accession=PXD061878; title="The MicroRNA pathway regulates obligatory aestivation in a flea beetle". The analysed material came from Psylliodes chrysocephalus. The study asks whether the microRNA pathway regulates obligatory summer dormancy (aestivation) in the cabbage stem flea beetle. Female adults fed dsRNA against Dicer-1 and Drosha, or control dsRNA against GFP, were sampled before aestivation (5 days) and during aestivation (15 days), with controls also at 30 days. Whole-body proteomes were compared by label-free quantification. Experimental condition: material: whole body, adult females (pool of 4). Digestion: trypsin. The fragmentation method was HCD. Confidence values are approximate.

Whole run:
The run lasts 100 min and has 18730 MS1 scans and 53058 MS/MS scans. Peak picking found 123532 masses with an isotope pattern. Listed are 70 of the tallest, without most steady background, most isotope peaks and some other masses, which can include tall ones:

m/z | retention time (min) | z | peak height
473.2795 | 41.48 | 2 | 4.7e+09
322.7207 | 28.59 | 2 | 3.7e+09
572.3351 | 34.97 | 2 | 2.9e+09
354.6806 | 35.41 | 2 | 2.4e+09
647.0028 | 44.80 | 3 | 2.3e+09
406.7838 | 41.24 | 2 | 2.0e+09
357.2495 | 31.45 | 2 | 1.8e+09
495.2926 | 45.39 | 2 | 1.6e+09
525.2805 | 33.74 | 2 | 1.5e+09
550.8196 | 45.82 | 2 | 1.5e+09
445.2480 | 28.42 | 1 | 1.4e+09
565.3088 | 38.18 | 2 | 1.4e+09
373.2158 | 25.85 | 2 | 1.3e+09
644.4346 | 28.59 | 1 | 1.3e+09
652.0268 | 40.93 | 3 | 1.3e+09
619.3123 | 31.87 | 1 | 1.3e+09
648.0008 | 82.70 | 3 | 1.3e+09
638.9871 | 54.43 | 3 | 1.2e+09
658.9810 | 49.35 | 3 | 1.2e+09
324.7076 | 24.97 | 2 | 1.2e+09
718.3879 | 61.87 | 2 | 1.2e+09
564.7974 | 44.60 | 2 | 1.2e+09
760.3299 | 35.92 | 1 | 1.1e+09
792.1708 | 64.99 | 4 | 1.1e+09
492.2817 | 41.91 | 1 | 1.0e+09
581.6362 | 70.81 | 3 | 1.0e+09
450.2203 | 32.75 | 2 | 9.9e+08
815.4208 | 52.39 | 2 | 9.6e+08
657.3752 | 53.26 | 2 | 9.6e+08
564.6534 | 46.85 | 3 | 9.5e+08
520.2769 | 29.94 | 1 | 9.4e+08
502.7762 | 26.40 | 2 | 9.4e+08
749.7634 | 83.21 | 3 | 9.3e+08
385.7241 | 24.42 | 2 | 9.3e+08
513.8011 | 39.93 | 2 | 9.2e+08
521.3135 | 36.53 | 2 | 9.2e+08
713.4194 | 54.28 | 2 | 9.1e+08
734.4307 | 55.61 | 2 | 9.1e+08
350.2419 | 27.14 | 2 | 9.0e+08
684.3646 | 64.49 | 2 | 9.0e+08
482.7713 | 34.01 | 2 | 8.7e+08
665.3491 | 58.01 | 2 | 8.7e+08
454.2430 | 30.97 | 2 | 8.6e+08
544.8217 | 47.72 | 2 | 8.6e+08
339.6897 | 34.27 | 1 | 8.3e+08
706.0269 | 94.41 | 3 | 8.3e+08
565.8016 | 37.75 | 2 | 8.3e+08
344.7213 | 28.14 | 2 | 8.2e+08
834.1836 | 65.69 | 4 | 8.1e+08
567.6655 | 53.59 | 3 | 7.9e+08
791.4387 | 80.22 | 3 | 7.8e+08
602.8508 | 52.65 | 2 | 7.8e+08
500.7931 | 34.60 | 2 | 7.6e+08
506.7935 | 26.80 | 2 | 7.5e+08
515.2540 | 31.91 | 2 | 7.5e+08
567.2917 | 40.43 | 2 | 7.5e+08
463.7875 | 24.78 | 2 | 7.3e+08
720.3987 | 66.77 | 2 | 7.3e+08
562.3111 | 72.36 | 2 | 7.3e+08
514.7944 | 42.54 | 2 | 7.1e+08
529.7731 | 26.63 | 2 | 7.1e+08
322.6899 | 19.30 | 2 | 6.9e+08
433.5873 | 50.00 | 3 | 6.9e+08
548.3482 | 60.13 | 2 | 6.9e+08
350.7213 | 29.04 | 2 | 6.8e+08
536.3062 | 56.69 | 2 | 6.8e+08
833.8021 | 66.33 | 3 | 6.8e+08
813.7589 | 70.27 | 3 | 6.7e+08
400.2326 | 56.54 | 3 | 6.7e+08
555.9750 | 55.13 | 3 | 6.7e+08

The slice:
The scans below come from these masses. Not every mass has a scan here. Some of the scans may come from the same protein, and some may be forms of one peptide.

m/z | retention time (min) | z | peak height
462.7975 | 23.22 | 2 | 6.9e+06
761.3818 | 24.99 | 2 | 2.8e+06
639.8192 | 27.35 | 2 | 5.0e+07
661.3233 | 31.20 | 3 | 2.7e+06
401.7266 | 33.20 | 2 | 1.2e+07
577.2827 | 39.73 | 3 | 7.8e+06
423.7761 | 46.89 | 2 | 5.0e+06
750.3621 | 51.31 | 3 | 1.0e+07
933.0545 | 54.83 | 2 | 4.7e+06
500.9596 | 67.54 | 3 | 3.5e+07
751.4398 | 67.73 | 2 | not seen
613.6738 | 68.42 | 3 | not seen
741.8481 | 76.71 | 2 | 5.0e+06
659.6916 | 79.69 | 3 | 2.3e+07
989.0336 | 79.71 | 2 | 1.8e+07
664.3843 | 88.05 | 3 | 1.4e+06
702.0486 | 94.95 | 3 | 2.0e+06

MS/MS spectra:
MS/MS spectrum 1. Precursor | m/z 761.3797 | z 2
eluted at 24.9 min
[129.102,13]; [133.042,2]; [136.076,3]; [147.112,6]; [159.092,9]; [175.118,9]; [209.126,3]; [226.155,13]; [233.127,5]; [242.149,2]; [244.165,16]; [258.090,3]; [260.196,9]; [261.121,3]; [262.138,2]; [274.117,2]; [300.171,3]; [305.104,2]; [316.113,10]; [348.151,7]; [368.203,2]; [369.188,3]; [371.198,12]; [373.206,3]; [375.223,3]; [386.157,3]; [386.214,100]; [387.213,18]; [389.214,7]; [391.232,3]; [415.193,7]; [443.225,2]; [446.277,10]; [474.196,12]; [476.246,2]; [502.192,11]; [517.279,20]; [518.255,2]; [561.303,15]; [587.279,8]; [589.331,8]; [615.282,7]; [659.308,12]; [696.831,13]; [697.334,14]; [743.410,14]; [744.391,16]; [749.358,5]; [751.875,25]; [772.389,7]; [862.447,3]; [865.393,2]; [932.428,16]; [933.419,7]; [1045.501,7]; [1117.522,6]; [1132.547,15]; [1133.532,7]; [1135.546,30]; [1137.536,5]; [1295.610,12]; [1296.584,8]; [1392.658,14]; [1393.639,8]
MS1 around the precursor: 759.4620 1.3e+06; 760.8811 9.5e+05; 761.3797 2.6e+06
Interpretation: KPYSIC(+57.02)IGTDPNR as its M+1 isotope
Assignment confidence: 0.99
Protein: Zinc carboxypeptidase A 1 (PSYICH_LOCUS3675, A0A9P0CHR4)
What each peak is:
imm(C(cam)) 133.042
imm(Y) 136.076
y1 175.118
b2-NH3 209.126
b2 226.155
internal PY-CO 233.127
internal PY 261.121
y3-H2O 368.203
y3-NH3 369.188
y3 386.214
b3 389.214
b4 476.246
b5 589.331
y6 659.308
y12^2 696.831
y12^2+i 697.334
b6 749.358
parent-H2O^2 751.875
y7 772.389
b7 862.447
y8 932.428
y9 1045.501
b10-H2O 1117.522
y10 1132.547
b10 1135.546
y11 1295.610
y12 1392.658

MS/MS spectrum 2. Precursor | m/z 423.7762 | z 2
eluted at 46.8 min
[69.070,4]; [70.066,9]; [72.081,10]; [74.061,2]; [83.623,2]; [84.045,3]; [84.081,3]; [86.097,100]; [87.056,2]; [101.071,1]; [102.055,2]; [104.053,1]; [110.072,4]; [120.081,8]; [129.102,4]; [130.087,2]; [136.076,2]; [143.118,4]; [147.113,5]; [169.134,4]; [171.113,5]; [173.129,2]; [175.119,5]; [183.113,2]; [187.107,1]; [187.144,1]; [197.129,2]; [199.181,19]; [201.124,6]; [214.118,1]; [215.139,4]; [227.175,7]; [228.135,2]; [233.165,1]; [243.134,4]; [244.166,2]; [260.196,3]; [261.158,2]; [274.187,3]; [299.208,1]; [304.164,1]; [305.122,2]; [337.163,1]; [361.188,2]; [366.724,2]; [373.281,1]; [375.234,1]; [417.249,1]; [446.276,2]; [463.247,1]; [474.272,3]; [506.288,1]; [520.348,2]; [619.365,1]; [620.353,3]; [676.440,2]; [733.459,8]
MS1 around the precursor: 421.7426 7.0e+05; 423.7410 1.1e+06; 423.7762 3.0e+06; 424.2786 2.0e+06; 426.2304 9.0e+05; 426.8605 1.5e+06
Interpretation: LVNFILK
Assignment confidence: 0.45
Competing matches: LVNFLIK [0.45]; NFVLLLK [0.05]
Protein: Odorant receptor (PSYICH_LOCUS1746, A0A9P0G4Y6)
What each peak is under the best match:
imm(V) 72.081
imm(K-NH3) 84.081
imm(L/I) 86.097
imm(N) 87.056
imm(F) 120.081
y1-H2O 129.102
y1-NH3 130.087
y1 147.113
internal IL-CO 199.181
internal VN 214.118
internal IL 227.175
internal FI-CO 233.165
y2 260.196
internal FI 261.158
a3 299.208
internal VNF 361.188
y3 373.281
a4 446.276
b4 474.272
y4 520.348
y6 733.459

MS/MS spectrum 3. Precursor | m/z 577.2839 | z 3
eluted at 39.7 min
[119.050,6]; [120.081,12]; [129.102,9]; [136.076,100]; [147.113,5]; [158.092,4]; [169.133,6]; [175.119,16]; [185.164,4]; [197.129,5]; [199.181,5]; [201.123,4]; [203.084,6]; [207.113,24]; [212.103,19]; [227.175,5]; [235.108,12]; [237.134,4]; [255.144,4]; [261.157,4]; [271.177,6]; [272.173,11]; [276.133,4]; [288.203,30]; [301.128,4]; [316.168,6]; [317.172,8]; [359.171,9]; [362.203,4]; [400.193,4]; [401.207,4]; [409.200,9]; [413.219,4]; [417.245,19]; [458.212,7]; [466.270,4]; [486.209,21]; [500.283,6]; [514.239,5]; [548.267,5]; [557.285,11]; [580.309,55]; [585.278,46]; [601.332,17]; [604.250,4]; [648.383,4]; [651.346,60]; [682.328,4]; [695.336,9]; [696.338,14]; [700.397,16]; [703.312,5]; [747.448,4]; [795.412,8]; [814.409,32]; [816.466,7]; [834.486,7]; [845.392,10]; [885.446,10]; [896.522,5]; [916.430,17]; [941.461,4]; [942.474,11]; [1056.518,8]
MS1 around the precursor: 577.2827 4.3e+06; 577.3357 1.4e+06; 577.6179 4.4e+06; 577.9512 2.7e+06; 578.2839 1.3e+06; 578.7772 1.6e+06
Interpretation: ANYHVPYAYAYELR
Assignment confidence: 0.99
Protein: Zinc carboxypeptidase A 1 (PSYICH_LOCUS3675, A0A9P0CHR4)
What each peak is:
imm(Y) 136.076
a2 158.092
internal VP-CO 169.133
y1 175.119
internal VP 197.129
internal YA-CO 207.113
internal YA 235.108
internal HV 237.134
y2-NH3 271.177
y2 288.203
internal YH 301.128
y5-H2O^2 317.172
y3 417.245
a4 458.212
b4 486.209
internal NYHV 514.239
a5 557.285
y4 580.309
b5 585.278
y5 651.346
b6 682.328
y6 814.409
b7 845.392
y7 885.446
b8 916.430

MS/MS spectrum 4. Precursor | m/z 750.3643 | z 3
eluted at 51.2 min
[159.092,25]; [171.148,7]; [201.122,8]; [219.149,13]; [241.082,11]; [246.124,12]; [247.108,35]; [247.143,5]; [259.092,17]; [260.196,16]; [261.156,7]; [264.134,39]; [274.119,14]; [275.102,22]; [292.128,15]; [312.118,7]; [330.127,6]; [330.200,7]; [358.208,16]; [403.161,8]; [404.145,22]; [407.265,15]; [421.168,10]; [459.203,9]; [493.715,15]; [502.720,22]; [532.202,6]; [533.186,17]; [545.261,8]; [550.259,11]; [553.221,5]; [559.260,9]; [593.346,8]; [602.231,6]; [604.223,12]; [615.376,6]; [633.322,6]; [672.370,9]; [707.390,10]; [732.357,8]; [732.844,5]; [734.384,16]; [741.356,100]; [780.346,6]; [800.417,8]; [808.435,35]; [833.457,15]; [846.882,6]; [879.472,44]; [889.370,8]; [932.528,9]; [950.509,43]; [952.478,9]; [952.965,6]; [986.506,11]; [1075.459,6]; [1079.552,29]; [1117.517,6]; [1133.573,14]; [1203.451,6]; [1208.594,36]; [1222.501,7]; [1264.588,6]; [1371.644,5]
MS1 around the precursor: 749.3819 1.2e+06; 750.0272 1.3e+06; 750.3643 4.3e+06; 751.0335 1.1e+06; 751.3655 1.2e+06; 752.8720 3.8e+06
Interpretation: C(+57.02)TPLM(+15.99)KQYEEAATNWFIK as its M+3 isotope
Assignment confidence: 0.98
Protein: NADH dehydrogenase [ubiquinone] 1 beta subcomplex subunit 10 (PSYICH_LOCUS9742, A0A9P0D1Q4)
What each peak is:
imm(W) 159.092
y2 260.196
internal EEA-H2O 312.118
internal EEA 330.127
internal QYE-H2O 403.161
y3 407.265
internal QYE 421.168
y4 593.346
y5 707.390
y12-H2O^2 741.356
y6 808.435
y7 879.472
y8 950.509
y9 1079.552
y10 1208.594

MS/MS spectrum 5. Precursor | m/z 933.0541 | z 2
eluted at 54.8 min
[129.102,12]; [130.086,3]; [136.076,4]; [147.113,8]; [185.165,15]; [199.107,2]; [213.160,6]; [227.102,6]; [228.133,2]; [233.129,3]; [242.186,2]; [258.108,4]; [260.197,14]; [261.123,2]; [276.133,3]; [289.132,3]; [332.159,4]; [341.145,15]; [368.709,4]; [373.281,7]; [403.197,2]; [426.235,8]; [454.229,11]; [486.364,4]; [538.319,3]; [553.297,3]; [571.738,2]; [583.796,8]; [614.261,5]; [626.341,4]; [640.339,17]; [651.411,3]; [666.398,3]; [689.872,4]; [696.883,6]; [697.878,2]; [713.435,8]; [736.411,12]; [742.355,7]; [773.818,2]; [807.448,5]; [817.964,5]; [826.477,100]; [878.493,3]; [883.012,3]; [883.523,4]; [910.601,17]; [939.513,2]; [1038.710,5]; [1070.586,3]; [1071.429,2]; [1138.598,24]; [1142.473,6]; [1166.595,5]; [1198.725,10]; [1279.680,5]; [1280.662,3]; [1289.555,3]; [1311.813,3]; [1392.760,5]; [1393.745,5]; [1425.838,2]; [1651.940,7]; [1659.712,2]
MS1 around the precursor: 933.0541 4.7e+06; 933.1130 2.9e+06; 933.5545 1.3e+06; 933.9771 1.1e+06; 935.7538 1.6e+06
Interpretation: no confident match

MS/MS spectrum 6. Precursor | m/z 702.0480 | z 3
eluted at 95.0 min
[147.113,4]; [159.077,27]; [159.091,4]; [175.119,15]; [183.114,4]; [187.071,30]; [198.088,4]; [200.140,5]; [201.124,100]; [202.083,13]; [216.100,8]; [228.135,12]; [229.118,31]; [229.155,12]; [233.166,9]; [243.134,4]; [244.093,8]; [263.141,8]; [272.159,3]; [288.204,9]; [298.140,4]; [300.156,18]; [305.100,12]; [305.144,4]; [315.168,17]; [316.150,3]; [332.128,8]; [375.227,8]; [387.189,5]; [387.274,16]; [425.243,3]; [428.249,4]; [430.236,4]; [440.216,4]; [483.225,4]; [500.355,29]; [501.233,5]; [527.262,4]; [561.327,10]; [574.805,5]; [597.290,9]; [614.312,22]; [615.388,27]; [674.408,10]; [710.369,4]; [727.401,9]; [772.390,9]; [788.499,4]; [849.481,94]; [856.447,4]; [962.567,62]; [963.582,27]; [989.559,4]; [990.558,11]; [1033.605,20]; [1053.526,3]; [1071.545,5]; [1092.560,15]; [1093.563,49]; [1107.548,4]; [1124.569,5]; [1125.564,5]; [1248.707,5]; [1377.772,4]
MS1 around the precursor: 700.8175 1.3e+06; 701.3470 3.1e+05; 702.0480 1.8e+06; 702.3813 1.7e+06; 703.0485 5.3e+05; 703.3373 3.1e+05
Interpretation: DALSNILENTALFSDIVLR
Assignment confidence: 0.99
Protein: Coiled-coil domain-containing protein 134 (PSYICH_LOCUS5874, A0A9P0CNS7)
What each peak is:
a2 159.077
y1 175.119
internal LS-H2O 183.114
b2 187.071
internal NT-H2O 198.088
internal NI-CO 200.140
internal LS 201.124
internal SN 202.083
internal NT 216.100
internal NI 228.135
internal DI 229.118
internal LE 243.134
internal EN 244.093
a3 272.159
y2 288.204
internal SDI-H2O 298.140
b3 300.156
internal LSN 315.168
internal SDI 316.150
b4 387.189
y3 387.274
y7^2 425.243
internal LSNI 428.249
b5-H2O 483.225
y4 500.355
b5 501.233
b6-NH3 597.290
b6 614.312
y5 615.388
b7-NH3 710.369
b7 727.401
y7 849.481
b8 856.447
y8 962.567
y9 1033.605
b10-H2O 1053.526
b10 1071.545
b11-H2O 1124.569
b11-NH3 1125.564
y11 1248.707

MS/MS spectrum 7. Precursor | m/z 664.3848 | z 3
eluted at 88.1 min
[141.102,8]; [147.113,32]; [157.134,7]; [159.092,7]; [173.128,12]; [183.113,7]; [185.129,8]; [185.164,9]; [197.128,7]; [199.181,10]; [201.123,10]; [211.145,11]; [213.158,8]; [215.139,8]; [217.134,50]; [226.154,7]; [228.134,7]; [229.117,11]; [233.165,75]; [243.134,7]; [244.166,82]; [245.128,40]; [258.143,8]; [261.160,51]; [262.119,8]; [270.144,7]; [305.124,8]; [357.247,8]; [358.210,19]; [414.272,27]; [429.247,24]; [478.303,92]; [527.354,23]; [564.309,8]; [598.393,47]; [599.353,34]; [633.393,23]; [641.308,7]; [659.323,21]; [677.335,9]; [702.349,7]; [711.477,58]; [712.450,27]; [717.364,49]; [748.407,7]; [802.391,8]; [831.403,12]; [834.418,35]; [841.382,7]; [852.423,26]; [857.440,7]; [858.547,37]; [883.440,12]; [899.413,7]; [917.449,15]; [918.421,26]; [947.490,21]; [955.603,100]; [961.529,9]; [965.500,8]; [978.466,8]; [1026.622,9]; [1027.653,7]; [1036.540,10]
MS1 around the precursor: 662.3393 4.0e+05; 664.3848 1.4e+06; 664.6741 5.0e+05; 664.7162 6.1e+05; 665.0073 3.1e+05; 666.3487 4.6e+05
Interpretation: FLVGFSGGSLAPFLALGLPK
Assignment confidence: 0.75
What each peak is:
y1 147.113
internal LA-CO 157.134
internal SL-CO 173.128
internal SL-H2O 183.113
internal LA 185.129
internal LV-CO 185.164
internal SL 201.123
internal LP 211.145
internal LV 213.158
internal PF-CO 217.134
y2-H2O 226.154
a2 233.165
y2 244.166
internal PF 245.128
internal GSL 258.143
b2 261.160
y3 357.247
internal PFL 358.210
y4 414.272
internal LAPF 429.247
y9^2 478.303
y5 527.354
b5 564.309
y6 598.393
internal PFLALG 599.353
y13-H2O^2 633.393
y7 711.477
b9-H2O 834.418
b9 852.423
y8 858.547
b10-H2O 947.490
y9 955.603
b10 965.500
y10 1026.622
b11 1036.540

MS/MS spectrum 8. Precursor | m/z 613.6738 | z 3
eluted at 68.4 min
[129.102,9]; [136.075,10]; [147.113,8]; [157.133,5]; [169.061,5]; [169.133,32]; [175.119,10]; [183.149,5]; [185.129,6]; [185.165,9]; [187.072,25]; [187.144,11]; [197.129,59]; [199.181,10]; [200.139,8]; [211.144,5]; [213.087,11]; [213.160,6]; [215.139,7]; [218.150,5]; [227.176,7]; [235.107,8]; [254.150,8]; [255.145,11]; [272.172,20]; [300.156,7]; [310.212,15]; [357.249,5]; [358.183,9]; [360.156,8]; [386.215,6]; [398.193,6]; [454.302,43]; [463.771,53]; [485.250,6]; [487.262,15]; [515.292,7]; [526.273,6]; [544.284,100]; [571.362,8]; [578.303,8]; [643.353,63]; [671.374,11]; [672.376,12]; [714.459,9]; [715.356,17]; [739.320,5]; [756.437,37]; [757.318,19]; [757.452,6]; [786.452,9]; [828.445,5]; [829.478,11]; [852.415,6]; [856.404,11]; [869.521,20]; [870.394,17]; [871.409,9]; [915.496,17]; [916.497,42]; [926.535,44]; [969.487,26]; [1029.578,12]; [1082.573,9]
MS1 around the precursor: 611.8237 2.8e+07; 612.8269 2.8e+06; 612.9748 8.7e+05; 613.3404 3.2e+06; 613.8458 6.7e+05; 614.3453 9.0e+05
Interpretation: unknown

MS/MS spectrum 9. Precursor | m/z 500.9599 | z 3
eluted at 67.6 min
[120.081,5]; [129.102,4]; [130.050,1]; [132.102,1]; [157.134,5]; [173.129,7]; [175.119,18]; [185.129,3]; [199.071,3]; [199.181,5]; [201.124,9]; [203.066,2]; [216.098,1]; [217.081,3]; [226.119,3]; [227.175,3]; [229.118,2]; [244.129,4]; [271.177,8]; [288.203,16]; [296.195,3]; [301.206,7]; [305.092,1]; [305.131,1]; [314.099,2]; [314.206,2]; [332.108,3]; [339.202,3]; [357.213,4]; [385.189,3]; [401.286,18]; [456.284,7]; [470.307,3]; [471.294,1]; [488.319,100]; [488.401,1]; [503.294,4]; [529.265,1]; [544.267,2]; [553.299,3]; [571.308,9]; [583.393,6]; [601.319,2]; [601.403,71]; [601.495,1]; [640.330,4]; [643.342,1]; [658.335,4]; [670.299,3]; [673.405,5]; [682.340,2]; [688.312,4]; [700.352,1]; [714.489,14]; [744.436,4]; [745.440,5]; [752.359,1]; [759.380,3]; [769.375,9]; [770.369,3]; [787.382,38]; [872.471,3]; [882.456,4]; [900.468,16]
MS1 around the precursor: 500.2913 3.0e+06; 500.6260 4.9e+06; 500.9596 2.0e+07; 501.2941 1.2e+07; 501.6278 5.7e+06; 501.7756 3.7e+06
Interpretation: DKLVDSEILSILR
Assignment confidence: 0.99
Protein: NADH dehydrogenase [ubiquinone] 1 beta subcomplex subunit 10 (PSYICH_LOCUS9742, A0A9P0D1Q4)
What each peak is:
internal LS-CO 173.129
y1 175.119
internal SE-H2O 199.071
internal IL-CO 199.181
internal LS 201.124
internal DS 203.066
internal SE 217.081
b2-H2O 226.119
internal IL 227.175
b2 244.129
y2-NH3 271.177
y2 288.203
internal ILS-H2O 296.195
y5^2 301.206
internal DSE-H2O 314.099
internal ILS 314.206
internal DSE 332.108
b3-H2O 339.202
b3 357.213
b7-H2O^2 385.189
y3 401.286
b4 456.284
y4-H2O 470.307
y4-NH3 471.294
y4 488.319
b5-H2O 553.299
b5 571.308
y5-H2O 583.393
y5 601.403
b6-H2O 640.330
b6 658.335
y6 714.489
b7-H2O 769.375
b7 787.382
a8 872.471
b8-H2O 882.456
b8 900.468

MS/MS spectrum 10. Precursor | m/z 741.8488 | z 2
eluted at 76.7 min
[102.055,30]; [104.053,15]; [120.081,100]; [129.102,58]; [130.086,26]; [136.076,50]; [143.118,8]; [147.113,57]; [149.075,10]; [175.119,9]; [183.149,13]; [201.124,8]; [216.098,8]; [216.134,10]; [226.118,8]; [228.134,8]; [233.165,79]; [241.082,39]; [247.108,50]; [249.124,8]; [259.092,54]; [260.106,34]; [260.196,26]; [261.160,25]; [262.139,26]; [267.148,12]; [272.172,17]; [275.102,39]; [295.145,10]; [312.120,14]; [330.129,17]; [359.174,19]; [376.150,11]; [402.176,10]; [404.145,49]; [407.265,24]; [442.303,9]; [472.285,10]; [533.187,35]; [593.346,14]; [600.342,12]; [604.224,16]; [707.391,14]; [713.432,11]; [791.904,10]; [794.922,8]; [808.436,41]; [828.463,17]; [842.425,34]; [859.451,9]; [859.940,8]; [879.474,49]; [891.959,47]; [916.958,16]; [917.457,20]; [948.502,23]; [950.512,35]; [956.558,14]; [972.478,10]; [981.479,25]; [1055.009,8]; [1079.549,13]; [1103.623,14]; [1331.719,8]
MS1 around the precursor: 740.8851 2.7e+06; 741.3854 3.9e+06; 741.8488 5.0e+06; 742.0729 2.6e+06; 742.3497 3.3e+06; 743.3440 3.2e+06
Interpretation: (-17.03)-QYEEAATNWFIK
Assignment confidence: 0.99
Protein: NADH dehydrogenase [ubiquinone] 1 beta subcomplex subunit 10 (PSYICH_LOCUS9742, A0A9P0D1Q4)
What each peak is:
imm(E) 102.055
imm(F) 120.081
y1-H2O 129.102
y1-NH3 130.086
imm(Y) 136.076
y1 147.113
internal TN 216.098
internal EE-H2O 241.082
a2 247.108
internal EE 259.092
y2 260.196
b2 275.102
internal EEA-H2O 312.120
internal EEA 330.129
a3 376.150
internal TNW 402.176
b3 404.145
y3 407.265
b4 533.187
y4 593.346
b5 604.224
y5 707.391
y6 808.436
y7 879.474
y8 950.512
y9 1079.549
Likely interfering peptide: LFEDEEQDLFKDLQSLPR, charge 3, m/z 741.37; its peaks: y1 175.119, b2 261.160, y2 272.172, y4 472.285, y6 713.432, y7 828.463, y8 956.558, y9 1103.623

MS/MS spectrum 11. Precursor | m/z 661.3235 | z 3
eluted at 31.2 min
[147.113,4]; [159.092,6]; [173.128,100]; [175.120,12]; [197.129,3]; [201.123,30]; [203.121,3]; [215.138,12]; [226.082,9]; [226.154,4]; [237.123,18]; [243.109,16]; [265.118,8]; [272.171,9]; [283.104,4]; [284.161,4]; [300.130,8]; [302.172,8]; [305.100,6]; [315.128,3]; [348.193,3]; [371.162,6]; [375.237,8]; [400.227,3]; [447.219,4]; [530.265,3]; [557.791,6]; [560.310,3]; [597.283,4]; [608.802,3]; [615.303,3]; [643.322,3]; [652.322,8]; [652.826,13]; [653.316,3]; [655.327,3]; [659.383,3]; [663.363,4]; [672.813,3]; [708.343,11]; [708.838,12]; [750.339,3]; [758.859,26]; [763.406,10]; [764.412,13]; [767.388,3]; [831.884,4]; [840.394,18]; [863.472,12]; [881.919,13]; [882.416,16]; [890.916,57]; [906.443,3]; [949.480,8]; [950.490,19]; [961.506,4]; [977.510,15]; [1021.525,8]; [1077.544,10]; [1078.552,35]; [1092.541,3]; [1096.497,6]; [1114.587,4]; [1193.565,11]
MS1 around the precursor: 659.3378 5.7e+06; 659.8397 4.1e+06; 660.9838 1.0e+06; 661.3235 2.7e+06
Interpretation: TVTYTADDHNGFNAVVTR as its M+1 isotope
Assignment confidence: 0.90
Protein: Uncharacterized protein (PSYICH_LOCUS5905, A0A9P0CVG5)
What each peak is:
a2 173.128
y1 175.120
b2 201.123
internal TY-CO 237.123
internal TY 265.118
b3-H2O 284.161
b3 302.172
y3 375.237
b4-H2O 447.219
y10^2 557.791
y11^2 615.303
y6 659.383
y12^2 672.813
y13^2 708.343
y14-NH3^2 750.339
y14^2 758.859
y15-NH3^2 831.884
y15^2 840.394
y8 863.472
y16-H2O^2 881.919
y16-NH3^2 882.416
y16^2 890.916
y9 977.510
y10 1114.587

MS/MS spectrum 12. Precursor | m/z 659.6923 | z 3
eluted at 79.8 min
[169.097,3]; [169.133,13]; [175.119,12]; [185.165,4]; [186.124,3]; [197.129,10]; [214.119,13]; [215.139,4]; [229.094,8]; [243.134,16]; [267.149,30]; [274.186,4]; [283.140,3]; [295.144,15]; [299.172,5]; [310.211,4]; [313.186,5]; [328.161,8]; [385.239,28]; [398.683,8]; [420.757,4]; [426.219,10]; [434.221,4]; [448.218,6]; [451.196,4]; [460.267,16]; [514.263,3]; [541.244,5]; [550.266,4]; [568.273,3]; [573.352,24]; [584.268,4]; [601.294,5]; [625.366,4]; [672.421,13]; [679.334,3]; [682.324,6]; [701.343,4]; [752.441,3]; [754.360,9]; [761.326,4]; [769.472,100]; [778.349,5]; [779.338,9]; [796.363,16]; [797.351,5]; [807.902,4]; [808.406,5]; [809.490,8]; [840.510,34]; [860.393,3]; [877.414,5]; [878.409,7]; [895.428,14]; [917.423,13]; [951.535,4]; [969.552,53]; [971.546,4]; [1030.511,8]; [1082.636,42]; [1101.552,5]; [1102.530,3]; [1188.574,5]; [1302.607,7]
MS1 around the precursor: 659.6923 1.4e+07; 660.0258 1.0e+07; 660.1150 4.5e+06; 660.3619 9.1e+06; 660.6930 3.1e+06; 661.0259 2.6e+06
Interpretation: FFSSVNNVLEAPVIWVR
Assignment confidence: 0.99
Protein: NADH dehydrogenase [ubiquinone] 1 beta subcomplex subunit 10 (PSYICH_LOCUS9742, A0A9P0D1Q4)
What each peak is:
internal AP 169.097
internal PV-CO 169.133
y1 175.119
internal VN-CO 186.124
internal PV 197.129
internal VN 214.119
internal LE-CO 215.139
internal NN 229.094
internal LE 243.134
a2 267.149
y2 274.186
b2 295.144
internal PVI 310.211
internal VNN 328.161
y6^2 385.239
y7^2 420.757
b4-H2O 451.196
y3 460.267
b5-H2O 550.266
b5 568.273
y4 573.352
y5 672.421
b6 682.324
y6-NH3 752.441
y6 769.472
b7-H2O 778.349
b7-NH3 779.338
b7 796.363
y7 840.510
b8-H2O 877.414
b8-NH3 878.409
b8 895.428
y8-H2O 951.535
y8 969.552
y9 1082.636

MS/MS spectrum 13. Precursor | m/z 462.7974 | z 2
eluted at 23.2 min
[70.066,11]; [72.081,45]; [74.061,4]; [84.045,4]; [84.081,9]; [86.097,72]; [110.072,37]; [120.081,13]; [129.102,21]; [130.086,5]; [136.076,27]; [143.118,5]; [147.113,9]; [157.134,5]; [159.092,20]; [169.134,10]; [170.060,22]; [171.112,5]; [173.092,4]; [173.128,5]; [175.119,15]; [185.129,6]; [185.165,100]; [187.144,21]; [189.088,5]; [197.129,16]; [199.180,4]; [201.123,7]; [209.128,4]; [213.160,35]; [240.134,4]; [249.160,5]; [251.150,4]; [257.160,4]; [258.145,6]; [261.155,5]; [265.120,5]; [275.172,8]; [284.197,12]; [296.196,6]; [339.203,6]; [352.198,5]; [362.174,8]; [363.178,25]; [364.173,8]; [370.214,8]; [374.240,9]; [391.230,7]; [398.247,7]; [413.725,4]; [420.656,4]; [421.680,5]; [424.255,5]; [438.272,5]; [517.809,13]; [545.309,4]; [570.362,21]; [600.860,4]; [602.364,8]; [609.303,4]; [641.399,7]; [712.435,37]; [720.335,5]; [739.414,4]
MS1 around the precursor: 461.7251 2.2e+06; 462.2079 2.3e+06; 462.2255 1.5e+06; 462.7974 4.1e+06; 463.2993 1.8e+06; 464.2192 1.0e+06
Interpretation: VIAAPVVQK
Assignment confidence: 0.99
Protein: Uncharacterized protein (PSYICH_LOCUS5905, A0A9P0CVG5)
What each peak is:
imm(P) 70.066
imm(V) 72.081
imm(Q-NH3) 84.045
imm(K-NH3) 84.081
imm(L/I) 86.097
y1-H2O 129.102
y1-NH3 130.086
y1 147.113
internal IA-CO 157.134
internal PV-CO 169.134
internal IA 185.129
a2 185.165
internal PV 197.129
b2 213.160
internal AAP 240.134
y2-H2O 257.160
y2-NH3 258.145
y2 275.172
b3 284.197
internal PVV 296.196
internal AAPV 339.203
y3 374.240
internal PVVQ 424.255
y5 570.362
y6 641.399
y7 712.435

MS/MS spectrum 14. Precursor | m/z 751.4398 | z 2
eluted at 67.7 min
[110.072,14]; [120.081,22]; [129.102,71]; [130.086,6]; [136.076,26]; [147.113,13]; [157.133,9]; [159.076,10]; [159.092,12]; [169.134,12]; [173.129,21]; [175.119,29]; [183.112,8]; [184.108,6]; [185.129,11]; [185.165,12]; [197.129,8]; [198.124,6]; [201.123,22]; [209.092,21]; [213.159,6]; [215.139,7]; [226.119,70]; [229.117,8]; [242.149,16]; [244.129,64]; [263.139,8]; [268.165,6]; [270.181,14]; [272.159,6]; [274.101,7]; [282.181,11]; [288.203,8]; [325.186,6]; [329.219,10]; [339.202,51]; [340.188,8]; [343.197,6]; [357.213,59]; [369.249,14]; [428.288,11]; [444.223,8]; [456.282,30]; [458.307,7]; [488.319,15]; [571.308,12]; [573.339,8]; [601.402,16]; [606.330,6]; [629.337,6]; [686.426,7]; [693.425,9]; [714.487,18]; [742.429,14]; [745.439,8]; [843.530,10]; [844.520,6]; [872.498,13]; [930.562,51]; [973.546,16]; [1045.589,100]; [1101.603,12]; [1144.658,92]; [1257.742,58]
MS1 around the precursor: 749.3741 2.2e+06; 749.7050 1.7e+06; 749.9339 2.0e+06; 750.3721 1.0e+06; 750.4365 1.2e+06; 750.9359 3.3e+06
Interpretation: DKLVDSEILSILR as its M+1 isotope
Assignment confidence: 0.99
Protein: NADH dehydrogenase [ubiquinone] 1 beta subcomplex subunit 10 (PSYICH_LOCUS9742, A0A9P0D1Q4)
What each peak is:
internal LS-CO 173.129
y1 175.119
internal LS-H2O 183.112
internal LV-CO 185.165
internal LS 201.123
internal LV 213.159
b2-H2O 226.119
b2 244.129
y2 288.203
a3 329.219
b3-H2O 339.202
b3-NH3 340.188
b3 357.213
a4 428.288
b4 456.282
y4 488.319
b5 571.308
y5 601.402
y12^2 693.425
y6 714.487
parent-NH3^2 742.429
y7 843.530
y8 930.562
y9 1045.589
y10 1144.658
y11 1257.742

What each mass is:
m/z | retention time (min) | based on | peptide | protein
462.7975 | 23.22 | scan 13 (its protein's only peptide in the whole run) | VIAAPVVQK | Uncharacterized protein (A0A9P0CVG5) (rests on one peptide)
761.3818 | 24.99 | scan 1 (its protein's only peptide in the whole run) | KPYSIC(+57.02)IGTDPNR as its M+1 isotope | Zinc carboxypeptidase A 1 (A0A9P0CHR4) (rests on one peptide)
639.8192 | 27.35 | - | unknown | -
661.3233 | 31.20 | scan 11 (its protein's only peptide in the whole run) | TVTYTADDHNGFNAVVTR as its M+1 isotope | Uncharacterized protein (A0A9P0CVG5) (rests on one peptide)
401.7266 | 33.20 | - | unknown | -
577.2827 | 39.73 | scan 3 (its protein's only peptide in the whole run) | ANYHVPYAYAYELR | Zinc carboxypeptidase A 1 (A0A9P0CHR4) (rests on one peptide)
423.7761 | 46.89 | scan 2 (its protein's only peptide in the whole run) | LVNFILK (I or L uncertain) | Odorant receptor (A0A9P0G4Y6) (rests on one peptide)
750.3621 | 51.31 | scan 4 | C(+57.02)TPLM(+15.99)KQYEEAATNWFIK as its M+3 isotope | NADH dehydrogenase [ubiquinone] 1 beta subcomplex subunit 10 (A0A9P0D1Q4)
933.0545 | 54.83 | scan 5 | unknown | -
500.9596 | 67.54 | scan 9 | DKLVDSEILSILR | NADH dehydrogenase [ubiquinone] 1 beta subcomplex subunit 10 (A0A9P0D1Q4)
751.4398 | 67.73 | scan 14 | DKLVDSEILSILR as its M+1 isotope | NADH dehydrogenase [ubiquinone] 1 beta subcomplex subunit 10 (A0A9P0D1Q4)
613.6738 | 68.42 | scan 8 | unknown | -
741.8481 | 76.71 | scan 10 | (-17.03)-QYEEAATNWFIK | NADH dehydrogenase [ubiquinone] 1 beta subcomplex subunit 10 (A0A9P0D1Q4)
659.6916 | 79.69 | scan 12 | FFSSVNNVLEAPVIWVR | NADH dehydrogenase [ubiquinone] 1 beta subcomplex subunit 10 (A0A9P0D1Q4)
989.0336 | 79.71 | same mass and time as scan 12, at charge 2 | FFSSVNNVLEAPVIWVR | NADH dehydrogenase [ubiquinone] 1 beta subcomplex subunit 10 (A0A9P0D1Q4)
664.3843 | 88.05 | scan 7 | FLVGFSGGSLAPFLALGLPK (uncertain) | -
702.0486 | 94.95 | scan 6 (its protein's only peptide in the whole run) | DALSNILENTALFSDIVLR | Coiled-coil domain-containing protein 134 (A0A9P0CNS7) (rests on one peptide)

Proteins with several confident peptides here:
- Scans 1 and 3: 2 peptides of Zinc carboxypeptidase A 1 (PSYICH_LOCUS3675, A0A9P0CHR4). These scans cover residues 234-246 and 363-376 of its 413 residues.
- Scans 4, 9, 10, 12 and 14: 4 peptides of NADH dehydrogenase [ubiquinone] 1 beta subcomplex subunit 10 (PSYICH_LOCUS9742, A0A9P0D1Q4). These scans cover residues 14-30, 75-87 and 105-122 of its 159 residues.
- Scans 11 and 13: 2 peptides of Uncharacterized protein (PSYICH_LOCUS5905, A0A9P0CVG5). These scans cover residues 170-187 and 201-209 of its 238 residues.